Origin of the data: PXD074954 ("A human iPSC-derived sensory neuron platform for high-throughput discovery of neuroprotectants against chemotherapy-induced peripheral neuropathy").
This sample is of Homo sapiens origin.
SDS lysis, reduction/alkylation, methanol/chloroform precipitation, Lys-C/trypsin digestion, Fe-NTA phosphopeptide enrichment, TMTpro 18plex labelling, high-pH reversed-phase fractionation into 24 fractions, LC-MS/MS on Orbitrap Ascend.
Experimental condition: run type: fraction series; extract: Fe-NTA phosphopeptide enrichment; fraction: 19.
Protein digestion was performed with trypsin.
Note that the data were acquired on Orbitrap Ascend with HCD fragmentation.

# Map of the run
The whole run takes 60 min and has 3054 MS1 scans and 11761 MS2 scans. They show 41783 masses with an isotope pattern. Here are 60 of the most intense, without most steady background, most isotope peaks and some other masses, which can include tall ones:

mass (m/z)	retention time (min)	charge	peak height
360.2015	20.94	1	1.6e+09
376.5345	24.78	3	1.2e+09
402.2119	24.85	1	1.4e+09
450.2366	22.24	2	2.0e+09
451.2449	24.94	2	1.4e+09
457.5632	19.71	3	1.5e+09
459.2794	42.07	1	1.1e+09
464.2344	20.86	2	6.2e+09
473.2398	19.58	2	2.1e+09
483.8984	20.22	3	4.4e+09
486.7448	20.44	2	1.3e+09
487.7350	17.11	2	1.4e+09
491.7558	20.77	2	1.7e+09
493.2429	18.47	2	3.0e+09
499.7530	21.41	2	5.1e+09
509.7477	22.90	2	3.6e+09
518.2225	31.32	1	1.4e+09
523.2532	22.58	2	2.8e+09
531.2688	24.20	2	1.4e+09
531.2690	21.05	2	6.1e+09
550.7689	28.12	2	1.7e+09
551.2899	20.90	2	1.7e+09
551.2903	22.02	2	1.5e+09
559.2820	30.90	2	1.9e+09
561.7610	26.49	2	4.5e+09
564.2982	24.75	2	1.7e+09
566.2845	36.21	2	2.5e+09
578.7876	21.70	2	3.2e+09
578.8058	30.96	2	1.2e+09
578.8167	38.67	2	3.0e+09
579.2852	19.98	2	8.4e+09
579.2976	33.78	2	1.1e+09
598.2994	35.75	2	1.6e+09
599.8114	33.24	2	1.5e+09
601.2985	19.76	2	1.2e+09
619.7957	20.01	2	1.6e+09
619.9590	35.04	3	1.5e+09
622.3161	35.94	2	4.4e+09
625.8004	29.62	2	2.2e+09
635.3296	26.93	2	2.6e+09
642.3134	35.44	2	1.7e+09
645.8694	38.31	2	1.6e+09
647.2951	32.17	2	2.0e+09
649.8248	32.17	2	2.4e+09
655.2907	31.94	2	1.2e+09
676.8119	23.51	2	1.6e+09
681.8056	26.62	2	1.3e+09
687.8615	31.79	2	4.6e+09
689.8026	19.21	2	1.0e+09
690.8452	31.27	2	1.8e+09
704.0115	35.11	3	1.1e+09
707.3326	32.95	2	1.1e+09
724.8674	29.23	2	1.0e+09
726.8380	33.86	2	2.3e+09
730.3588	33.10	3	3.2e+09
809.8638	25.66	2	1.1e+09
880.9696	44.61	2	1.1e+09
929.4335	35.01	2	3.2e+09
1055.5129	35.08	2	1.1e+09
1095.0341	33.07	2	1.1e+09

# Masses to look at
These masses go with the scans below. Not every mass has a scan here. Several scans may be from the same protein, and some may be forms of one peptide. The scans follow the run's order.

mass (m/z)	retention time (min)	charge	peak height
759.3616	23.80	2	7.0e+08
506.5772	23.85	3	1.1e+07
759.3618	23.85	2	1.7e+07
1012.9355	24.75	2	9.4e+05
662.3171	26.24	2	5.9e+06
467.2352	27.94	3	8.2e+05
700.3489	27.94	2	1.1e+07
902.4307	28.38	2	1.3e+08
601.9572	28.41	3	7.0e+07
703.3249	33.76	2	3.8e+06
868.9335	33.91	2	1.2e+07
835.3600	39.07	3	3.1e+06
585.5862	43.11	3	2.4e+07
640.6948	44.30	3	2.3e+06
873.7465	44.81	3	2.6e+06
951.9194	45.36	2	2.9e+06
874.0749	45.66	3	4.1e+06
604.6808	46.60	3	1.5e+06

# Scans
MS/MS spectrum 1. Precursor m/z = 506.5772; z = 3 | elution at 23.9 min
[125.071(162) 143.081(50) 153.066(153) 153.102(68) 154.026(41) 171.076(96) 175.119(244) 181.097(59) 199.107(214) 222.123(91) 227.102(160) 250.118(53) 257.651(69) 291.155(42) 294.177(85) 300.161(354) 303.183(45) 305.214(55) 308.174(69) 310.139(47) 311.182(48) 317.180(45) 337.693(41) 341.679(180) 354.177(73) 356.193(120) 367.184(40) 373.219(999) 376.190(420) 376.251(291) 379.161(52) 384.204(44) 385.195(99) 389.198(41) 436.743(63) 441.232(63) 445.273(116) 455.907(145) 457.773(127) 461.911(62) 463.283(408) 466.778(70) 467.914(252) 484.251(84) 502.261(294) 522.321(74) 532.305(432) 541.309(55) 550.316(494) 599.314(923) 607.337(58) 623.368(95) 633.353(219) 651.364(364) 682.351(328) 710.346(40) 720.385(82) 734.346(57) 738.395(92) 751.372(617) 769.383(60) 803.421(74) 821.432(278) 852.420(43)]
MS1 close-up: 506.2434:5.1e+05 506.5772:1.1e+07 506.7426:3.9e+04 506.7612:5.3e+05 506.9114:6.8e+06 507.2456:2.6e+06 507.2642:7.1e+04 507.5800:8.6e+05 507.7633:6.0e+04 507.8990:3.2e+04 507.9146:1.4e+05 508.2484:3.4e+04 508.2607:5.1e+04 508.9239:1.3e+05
Potential peptides:
1. [TMTpro]-ASSTST[Phospho]PEPTR, almost certain, 99%
Interpreted peaks: y1 = 175.119, internal PT-H2O = 181.097, internal PT = 199.107, internal PE = 227.102, y5-H2O^2+ = 291.155, y5^2+ = 300.161, cleaved tag = 305.214, y6-H3PO4^2+ = 341.679, y3-NH3 = 356.193, y3 = 373.219, b1 = 376.251, y7-H3PO4^2+ = 385.195, b2-H2O = 445.273, b2 = 463.283, y4-H2O = 484.251, y4 = 502.261, a3 = 522.321, b3-H2O = 532.305, b3 = 550.316, y5 = 599.314, a4 = 623.368, b4-H2O = 633.353, b4 = 651.364, y6-H3PO4 = 682.351, b5-H2O = 720.385, b5 = 738.395, y7-H3PO4 = 769.383, b6-H3PO4 = 821.432

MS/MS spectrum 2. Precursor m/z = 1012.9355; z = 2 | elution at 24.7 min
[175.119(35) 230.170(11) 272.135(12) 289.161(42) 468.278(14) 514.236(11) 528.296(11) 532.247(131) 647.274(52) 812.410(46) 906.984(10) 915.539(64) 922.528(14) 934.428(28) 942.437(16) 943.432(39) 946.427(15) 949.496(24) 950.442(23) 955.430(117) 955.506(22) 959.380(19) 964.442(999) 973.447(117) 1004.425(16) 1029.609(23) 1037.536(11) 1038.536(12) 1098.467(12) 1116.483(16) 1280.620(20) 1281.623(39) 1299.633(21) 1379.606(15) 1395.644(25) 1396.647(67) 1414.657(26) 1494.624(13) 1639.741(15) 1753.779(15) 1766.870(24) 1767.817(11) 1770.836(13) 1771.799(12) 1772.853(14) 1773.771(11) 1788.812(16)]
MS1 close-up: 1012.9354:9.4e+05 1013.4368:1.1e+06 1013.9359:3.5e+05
Potential peptides:
1. [TMTpro]-YGATDRS[Phospho]QDDGGENR, almost certain, 98%
Interpreted peaks: y1 = 175.119, y2-NH3 = 272.135, y2 = 289.161, b1 = 468.278, y5-H2O = 514.236, y5 = 532.247, y6 = 647.274, b5 = 812.410, y9-H3PO4 = 959.380, parent-NH3^2+ = 1004.425, b7-H3PO4 = 1037.536, b7-H3PO4 M+1 = 1038.536, b9-H3PO4 = 1280.620, b10-H3PO4 = 1395.644

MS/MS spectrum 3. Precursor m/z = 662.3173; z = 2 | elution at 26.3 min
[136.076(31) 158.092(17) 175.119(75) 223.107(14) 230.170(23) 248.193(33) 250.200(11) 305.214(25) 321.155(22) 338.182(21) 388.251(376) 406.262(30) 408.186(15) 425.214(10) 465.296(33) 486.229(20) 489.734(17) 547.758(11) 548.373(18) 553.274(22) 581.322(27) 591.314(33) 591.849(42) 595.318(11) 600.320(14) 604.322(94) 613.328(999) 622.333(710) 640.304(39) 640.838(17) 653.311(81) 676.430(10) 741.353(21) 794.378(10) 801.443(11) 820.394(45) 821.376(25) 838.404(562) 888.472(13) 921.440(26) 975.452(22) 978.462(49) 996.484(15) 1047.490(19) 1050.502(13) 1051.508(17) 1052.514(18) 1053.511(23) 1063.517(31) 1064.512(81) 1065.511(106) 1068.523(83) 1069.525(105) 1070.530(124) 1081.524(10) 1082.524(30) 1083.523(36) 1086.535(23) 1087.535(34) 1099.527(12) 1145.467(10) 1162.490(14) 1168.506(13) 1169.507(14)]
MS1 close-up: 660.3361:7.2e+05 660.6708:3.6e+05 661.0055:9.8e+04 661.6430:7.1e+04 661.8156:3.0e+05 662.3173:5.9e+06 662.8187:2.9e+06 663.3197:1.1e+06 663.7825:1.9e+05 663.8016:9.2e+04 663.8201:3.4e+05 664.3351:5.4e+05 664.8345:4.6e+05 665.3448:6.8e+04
Potential peptides:
1. [TMTpro]-T[Phospho]PTSQSYR, almost certain, 99%
Interpreted peaks: imm(Y) = 136.076, y1-NH3 = 158.092, y1 = 175.119, cleaved tag = 305.214, y2-NH3 = 321.155, y2 = 338.182, y3-NH3 = 408.186, y3 = 425.214, b1 = 486.229, y4 = 553.274, parent-H3PO4^2+ = 613.328, y5 = 640.304, parent-H2O^2+ = 653.311, y6 = 741.353, b5-H3PO4 = 801.443, y7-H2O = 820.394, y7-NH3 = 821.376, y7 = 838.404, b6-H3PO4 = 888.472

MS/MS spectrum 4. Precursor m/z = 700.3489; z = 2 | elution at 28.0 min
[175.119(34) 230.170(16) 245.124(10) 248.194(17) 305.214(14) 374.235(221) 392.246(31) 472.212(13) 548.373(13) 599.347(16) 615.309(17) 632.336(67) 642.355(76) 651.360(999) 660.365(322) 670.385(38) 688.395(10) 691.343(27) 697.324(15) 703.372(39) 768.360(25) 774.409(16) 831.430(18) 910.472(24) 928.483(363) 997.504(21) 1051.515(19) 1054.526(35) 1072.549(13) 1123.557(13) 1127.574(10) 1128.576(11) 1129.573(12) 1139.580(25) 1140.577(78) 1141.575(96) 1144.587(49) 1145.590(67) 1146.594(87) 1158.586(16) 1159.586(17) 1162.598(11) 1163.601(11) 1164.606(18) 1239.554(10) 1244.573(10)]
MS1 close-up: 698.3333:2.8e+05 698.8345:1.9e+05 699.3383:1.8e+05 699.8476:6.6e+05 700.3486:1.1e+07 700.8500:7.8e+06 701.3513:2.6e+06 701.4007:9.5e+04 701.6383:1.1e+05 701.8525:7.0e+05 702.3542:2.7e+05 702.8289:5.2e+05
Potential peptides:
1. [TMTpro]-S[Phospho]PGAAPSSVSR, almost certain, 99%
Interpreted peaks: y1 = 175.119, y2-NH3 = 245.124, cleaved tag = 305.214, b1 = 472.212, b4-H3PO4 = 599.347, y6-NH3 = 615.309, y6 = 632.336, parent-H3PO4^2+ = 651.360, b5-H3PO4 = 670.385, parent-H2O^2+ = 691.343, b4 = 697.324, y7 = 703.372, b5 = 768.360, y8 = 774.409, y9 = 831.430, y10-H2O = 910.472, y10 = 928.483

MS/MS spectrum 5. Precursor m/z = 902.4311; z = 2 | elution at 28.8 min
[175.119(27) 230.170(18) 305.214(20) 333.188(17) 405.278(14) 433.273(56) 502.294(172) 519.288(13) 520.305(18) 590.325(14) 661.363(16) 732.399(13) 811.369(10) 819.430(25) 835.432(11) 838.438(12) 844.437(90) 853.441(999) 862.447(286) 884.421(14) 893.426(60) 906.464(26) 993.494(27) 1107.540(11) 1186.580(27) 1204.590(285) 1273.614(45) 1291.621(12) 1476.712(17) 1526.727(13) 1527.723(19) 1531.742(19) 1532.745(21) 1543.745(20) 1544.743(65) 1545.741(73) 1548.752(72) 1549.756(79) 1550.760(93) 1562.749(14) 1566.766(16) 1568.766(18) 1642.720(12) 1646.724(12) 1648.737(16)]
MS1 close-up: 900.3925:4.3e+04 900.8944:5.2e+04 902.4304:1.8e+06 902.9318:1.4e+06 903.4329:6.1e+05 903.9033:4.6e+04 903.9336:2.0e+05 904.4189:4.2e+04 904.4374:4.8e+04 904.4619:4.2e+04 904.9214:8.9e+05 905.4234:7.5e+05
Potential peptides:
1. [TMTpro]-QS[Phospho]PNSSSAAASVASR, almost certain, 99%
Interpreted peaks: y1 = 175.119, cleaved tag = 305.214, y3 = 333.188, a1 = 405.278, b1 = 433.273, b2-H3PO4 = 502.294, y5 = 519.288, y6 = 590.325, y7 = 661.363, y8 = 732.399, b4 = 811.369, y9 = 819.430, parent-H3PO4^2+ = 853.441, parent-H2O^2+ = 893.426, y10 = 906.464, y11 = 993.494, y12 = 1107.540, y13-H2O = 1186.580, y13 = 1204.590, y14-H3PO4 = 1273.614

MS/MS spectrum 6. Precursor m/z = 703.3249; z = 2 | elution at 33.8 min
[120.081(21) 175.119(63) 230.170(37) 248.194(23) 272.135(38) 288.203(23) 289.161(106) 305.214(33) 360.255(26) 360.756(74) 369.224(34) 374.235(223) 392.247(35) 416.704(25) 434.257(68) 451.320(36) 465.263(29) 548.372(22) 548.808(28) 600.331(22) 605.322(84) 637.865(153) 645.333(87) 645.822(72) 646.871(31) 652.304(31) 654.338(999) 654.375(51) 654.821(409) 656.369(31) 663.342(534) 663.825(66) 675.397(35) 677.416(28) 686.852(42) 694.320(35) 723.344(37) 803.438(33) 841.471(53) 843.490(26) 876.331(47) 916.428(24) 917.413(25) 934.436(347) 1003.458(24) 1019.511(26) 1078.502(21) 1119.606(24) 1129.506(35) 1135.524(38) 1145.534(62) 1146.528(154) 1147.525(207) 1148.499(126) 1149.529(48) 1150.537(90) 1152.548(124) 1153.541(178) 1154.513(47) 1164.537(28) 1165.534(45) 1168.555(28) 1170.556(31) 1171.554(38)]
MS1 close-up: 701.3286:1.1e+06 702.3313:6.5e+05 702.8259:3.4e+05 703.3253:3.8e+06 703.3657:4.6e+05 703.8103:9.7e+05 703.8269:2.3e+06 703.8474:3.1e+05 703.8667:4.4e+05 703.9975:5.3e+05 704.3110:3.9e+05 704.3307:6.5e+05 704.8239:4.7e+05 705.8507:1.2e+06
Potential peptides:
1. [TMTpro]-S[Phospho]PNAFSENR, almost certain, 99%
Interpreted peaks: imm(F) = 120.081, y1 = 175.119, y2-NH3 = 272.135, y2 = 289.161, cleaved tag = 305.214, y5 = 652.304, parent-H3PO4^2+ = 654.338, b4-H3PO4 = 656.369, parent-H2O^2+ = 694.320, y6 = 723.344, b5-H3PO4 = 803.438, y8-H2O = 916.428, y8-NH3 = 917.413, y8 = 934.436, b7-H3PO4 = 1019.511

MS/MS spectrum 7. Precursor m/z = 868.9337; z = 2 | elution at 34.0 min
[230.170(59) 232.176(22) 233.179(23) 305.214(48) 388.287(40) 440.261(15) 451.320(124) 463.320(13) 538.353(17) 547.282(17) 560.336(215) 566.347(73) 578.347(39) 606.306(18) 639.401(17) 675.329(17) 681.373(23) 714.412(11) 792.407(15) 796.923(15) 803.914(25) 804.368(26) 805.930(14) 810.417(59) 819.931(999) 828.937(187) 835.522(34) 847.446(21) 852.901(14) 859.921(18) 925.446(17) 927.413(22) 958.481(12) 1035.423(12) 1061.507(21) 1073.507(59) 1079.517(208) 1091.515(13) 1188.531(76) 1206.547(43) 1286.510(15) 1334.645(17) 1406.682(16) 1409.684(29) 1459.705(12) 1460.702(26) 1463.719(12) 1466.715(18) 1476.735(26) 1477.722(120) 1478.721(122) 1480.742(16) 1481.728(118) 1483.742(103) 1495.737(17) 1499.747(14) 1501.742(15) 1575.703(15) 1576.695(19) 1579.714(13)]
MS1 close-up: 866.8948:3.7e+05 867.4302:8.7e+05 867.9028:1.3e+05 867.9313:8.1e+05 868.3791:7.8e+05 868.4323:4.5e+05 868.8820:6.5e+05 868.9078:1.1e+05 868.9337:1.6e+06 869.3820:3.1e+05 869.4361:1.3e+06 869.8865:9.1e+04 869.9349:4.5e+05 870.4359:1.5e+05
Potential peptides:
1. [TMTpro]-GEDS[Phospho]EPVTSK[TMTpro], almost certain, 99%
Interpreted peaks: cleaved tag = 305.214, y1 = 451.320, y2 = 538.353, b3 = 606.306, y3 = 639.401, b4-H3PO4 = 675.329, b5-H3PO4 = 804.368, y5 = 835.522, parent-H2O^2+ = 859.921

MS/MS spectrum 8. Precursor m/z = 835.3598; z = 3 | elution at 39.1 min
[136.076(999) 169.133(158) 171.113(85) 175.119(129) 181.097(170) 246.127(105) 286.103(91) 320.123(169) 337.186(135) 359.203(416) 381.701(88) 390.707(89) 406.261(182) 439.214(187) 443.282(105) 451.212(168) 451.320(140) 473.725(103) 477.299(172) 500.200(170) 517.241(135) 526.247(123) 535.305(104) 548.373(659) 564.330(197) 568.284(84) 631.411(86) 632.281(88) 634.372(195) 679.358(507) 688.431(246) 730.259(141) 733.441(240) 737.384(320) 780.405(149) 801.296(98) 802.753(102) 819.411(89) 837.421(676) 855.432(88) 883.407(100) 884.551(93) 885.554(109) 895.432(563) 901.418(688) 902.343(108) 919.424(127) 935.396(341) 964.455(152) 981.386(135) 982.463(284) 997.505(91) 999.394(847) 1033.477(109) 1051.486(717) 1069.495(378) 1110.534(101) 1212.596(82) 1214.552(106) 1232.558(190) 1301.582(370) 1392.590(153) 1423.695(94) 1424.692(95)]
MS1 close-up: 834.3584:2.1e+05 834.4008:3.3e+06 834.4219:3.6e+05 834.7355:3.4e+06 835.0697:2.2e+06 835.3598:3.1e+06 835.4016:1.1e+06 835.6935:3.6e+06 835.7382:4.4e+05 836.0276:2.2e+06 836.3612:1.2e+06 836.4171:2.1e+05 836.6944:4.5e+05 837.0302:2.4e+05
Potential peptides:
1. [TMTpro]-TASDTDSSYC[Carbamidomethyl]IPTAGM[Oxidation]S[Phospho]PSR, almost certain, 99%
Interpreted peaks: imm(Y) = 136.076, y1 = 175.119, y3 = 359.203, b1 = 406.261, y9-H3PO4^2+ = 451.212, b2 = 477.299, y9^2+ = 500.200, b3 = 564.330, y6-H3PO4 = 632.281, b4 = 679.358, y6 = 730.259, b5 = 780.405, y7 = 801.296, b6 = 895.432, y9-H3PO4 = 901.418, y8 = 902.343, y9-CH4SO = 935.396, b7-H2O = 964.455, y9-H2O = 981.386, b7 = 982.463, y9 = 999.394, b8-H2O = 1051.486, b8 = 1069.495, b9-H2O = 1214.552, b9 = 1232.558, b10 = 1392.590

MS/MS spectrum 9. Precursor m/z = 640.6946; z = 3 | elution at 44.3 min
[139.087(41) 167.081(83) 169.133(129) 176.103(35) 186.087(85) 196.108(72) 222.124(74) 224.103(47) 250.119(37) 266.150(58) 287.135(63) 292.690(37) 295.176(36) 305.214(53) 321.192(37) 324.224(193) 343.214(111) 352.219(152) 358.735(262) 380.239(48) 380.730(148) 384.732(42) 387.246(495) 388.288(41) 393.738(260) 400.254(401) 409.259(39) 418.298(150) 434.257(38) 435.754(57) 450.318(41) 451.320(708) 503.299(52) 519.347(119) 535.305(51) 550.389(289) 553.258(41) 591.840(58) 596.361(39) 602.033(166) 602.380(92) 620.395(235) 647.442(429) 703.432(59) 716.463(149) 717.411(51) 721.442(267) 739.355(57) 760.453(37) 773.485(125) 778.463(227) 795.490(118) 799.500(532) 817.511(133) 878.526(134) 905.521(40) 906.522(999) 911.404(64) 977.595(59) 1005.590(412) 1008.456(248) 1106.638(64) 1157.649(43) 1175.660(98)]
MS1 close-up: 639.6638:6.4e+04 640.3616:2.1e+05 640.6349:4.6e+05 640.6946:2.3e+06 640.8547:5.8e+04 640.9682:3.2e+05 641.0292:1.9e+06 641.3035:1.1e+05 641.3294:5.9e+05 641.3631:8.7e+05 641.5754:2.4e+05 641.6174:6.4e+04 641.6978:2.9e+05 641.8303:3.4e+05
Potential peptides:
1. [TMTpro]-LTTTGQVTS[Phospho]PVK[TMTpro], almost certain, 99%
Interpreted peaks: internal GQ = 186.087, internal TGQ = 287.135, cleaved tag = 305.214, y3^2+ = 324.224, y4-H3PO4^2+ = 358.735, y5-H3PO4^2+ = 409.259, b1 = 418.298, y1 = 451.320, b2 = 519.347, y2 = 550.389, b3-H2O = 602.380, b3 = 620.395, y3 = 647.442, b4-H2O = 703.432, y4-H3PO4 = 716.463, b4 = 721.442, b5-H2O = 760.453, b5 = 778.463, y5-H3PO4 = 817.511, a6 = 878.526, b6 = 906.522, a7 = 977.595, b7 = 1005.590, b8 = 1106.638, b9-H3PO4 = 1175.660

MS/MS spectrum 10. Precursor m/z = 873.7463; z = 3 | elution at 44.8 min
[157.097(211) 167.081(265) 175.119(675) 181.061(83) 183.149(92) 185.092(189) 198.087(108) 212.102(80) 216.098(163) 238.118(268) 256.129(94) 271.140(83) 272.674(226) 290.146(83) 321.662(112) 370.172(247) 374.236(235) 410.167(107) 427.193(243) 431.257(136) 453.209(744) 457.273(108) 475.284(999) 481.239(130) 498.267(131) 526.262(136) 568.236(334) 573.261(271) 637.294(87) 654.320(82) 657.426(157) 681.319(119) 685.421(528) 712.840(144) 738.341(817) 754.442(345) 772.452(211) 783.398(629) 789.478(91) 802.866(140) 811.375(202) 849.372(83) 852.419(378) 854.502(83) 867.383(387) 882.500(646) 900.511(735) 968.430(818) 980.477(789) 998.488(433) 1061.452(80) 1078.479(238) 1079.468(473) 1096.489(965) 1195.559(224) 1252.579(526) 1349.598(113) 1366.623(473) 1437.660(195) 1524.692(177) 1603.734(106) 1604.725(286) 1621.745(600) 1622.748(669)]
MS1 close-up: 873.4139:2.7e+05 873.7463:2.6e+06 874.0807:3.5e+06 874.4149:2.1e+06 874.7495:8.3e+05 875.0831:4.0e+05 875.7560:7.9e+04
Potential peptides:
1. [TMTpro]-S[Phospho]TPLSQPSANGVQTEGLDYDR, more likely than not, 80%
2. [TMTpro]-ST[Phospho]PLSQPSANGVQTEGLDYDR, less likely, 20%
Interpreted peaks (best match): internal GV = 157.097, internal PS-H2O = 167.081, y1 = 175.119, internal PS = 185.092, internal SQ-H2O = 198.087, internal SQ = 216.098, internal PSA-H2O = 238.118, internal PSA = 256.129, internal NGV = 271.140, y2 = 290.146, internal PSAN = 370.172, internal PSANG = 427.193, y3 = 453.209, b2-H3PO4 = 475.284, internal PSANGV = 526.262, y4 = 568.236, b2 = 573.261, y5 = 681.319, b4-H3PO4 = 685.421, y6 = 738.341, b5-H3PO4 = 772.452, b4 = 783.398, y15-NH3^2+ = 802.866, y15^2+ = 811.375, y7-H2O = 849.372, b5-H2O = 852.419, y7 = 867.383, b6-H3PO4 = 900.511, y8 = 968.430, b6-H2O = 980.477, b6 = 998.488, y9-H2O = 1078.479, y9-NH3 = 1079.468, y9 = 1096.489, y10 = 1195.559, y11 = 1252.579, y12-NH3 = 1349.598, y12 = 1366.623, y13 = 1437.660, y14 = 1524.692, y15-H2O = 1603.734, y15-NH3 = 1604.725, y15 = 1621.745, y15 M+1 = 1622.748

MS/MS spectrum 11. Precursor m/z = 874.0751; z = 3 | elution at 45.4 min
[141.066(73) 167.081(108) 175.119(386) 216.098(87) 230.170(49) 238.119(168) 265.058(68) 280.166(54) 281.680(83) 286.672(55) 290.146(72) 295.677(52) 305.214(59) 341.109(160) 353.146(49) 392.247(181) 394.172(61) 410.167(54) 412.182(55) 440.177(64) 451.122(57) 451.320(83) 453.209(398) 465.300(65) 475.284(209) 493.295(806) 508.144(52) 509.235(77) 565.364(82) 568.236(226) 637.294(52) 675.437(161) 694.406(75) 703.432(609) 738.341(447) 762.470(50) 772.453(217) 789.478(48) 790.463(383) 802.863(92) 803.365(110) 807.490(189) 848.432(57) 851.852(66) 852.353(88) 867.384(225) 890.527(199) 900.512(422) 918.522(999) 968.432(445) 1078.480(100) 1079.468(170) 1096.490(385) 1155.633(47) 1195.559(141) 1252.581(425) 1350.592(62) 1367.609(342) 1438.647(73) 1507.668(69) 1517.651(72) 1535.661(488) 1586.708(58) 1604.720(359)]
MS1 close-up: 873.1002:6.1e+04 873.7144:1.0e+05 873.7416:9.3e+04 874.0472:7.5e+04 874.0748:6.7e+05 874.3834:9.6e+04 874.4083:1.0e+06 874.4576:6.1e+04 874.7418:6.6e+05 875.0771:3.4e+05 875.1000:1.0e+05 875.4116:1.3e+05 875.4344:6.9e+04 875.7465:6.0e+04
Potential peptides:
1. [TMTpro]-STPLSQPS[Phospho]AN[Deamidated]GVQTEGLDYDR, highly likely, 90%
Interpreted peaks: y1 = 175.119, internal SQ = 216.098, internal PS[Phospho] = 265.058, y2 = 290.146, cleaved tag = 305.214, b1 = 392.247, internal PS[Phospho]AN[Deamidated] = 451.122, y3 = 453.209, a2 = 465.300, b2-H2O = 475.284, b2 = 493.295, internal PS[Phospho]AN[Deamidated]G = 508.144, y4 = 568.236, a4 = 675.437, b4 = 703.432, y6 = 738.341, a5 = 762.470, b5-H2O = 772.453, b5 = 790.463, y15-H3PO4^2+ = 802.863, y15-H3PO4^2+ M+1 = 803.365, y15^2+ = 851.852, y15^2+ M+1 = 852.353, y7 = 867.384, a6 = 890.527, b6-H2O = 900.512, b6 = 918.522, y8 = 968.432, y9-H2O = 1078.480, y9-NH3 = 1079.468, y9 = 1096.490, b9-H3PO4 = 1155.633, y10 = 1195.559, y11 = 1252.581, y12-NH3 = 1350.592, y12 = 1367.609, y13 = 1438.647, y14-H3PO4 = 1507.668, y15-H3PO4 = 1604.720

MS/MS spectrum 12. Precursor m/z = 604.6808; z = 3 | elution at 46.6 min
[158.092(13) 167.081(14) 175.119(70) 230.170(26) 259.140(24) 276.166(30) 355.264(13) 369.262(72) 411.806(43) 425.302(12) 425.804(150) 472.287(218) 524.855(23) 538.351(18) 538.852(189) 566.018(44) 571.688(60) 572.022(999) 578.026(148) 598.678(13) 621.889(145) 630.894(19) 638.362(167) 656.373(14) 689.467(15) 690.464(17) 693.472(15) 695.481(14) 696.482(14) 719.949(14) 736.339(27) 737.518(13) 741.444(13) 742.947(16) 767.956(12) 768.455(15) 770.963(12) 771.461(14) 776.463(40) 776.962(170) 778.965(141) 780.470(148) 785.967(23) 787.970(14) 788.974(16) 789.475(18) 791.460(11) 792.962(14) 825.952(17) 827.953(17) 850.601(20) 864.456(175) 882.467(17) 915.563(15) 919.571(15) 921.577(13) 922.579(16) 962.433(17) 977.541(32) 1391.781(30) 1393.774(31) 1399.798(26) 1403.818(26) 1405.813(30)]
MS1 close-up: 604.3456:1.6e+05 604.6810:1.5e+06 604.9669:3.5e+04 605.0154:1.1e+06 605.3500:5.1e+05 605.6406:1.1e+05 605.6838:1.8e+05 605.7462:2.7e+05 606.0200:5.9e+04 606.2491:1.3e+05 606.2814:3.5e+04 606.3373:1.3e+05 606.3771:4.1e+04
Potential peptides:
1. [TMTpro]-K[TMTpro]IPEPS[Phospho]PVTR, almost certain, 99%
Interpreted peaks: y1-NH3 = 158.092, y1 = 175.119, y2-NH3 = 259.140, y2 = 276.166, b1^2+ = 369.262, b2^2+ = 425.804, y4 = 472.287, b4^2+ = 538.852, parent-H3PO4^3+ = 572.022, parent-H2O^3+ = 598.678, b6-H3PO4^2+ = 621.889, y6-H3PO4 = 638.362, b8-H3PO4^2+ = 719.949, y6 = 736.339, b1 = 737.518, b2 = 850.601, y8-H3PO4 = 864.456, y8 = 962.433, y9-H3PO4 = 977.541

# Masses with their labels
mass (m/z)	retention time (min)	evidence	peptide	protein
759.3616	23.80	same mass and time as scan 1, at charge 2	[TMTpro]-ASSTST[Phospho]PEPTR	ENAH
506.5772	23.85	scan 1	[TMTpro]-ASSTST[Phospho]PEPTR	ENAH
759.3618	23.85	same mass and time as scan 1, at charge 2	[TMTpro]-ASSTST[Phospho]PEPTR	ENAH
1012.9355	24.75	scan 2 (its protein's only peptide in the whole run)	[TMTpro]-YGATDRS[Phospho]QDDGGENR	RBM10 (rests on one peptide)
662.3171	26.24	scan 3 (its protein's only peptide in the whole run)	[TMTpro]-T[Phospho]PTSQSYR	ZNF281 (rests on one peptide)
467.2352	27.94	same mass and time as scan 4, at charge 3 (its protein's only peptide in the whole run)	[TMTpro]-S[Phospho]PGAAPSSVSR	IRX2-DT (rests on one peptide)
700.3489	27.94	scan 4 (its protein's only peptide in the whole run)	[TMTpro]-S[Phospho]PGAAPSSVSR	IRX2-DT (rests on one peptide)
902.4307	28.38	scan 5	[TMTpro]-QS[Phospho]PNSSSAAASVASR	IRF2BPL
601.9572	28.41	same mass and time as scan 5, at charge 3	[TMTpro]-QS[Phospho]PNSSSAAASVASR	IRF2BPL
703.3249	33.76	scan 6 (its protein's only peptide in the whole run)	[TMTpro]-S[Phospho]PNAFSENR	RAB11FIP2 (rests on one peptide)
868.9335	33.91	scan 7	[TMTpro]-GEDS[Phospho]EPVTSK[TMTpro]	ENAH
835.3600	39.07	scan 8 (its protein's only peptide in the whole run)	[TMTpro]-TASDTDSSYC[Carbamidomethyl]IPTAGM[Oxidation]S[Phospho]PSR	GAB1 (rests on one peptide)
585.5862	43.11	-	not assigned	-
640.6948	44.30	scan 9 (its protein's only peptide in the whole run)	[TMTpro]-LTTTGQVTS[Phospho]PVK[TMTpro]	LIG3 (rests on one peptide)
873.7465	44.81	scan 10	[TMTpro]-S[Phospho]TPLSQPSANGVQTEGLDYDR (site uncertain)	ENAH
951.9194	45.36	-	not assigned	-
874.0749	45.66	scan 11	[TMTpro]-STPLSQPS[Phospho]AN[Deamidated]GVQTEGLDYDR	ENAH
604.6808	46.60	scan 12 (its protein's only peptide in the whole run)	[TMTpro]-K[TMTpro]IPEPS[Phospho]PVTR	KIF21A (rests on one peptide)

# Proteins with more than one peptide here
- Scans 1, 7, 10 and 11: 3 peptides of Protein enabled homolog (ENAH, Q8N8S7). These scans cover residues 474-494 and 537-557 of its 591 residues.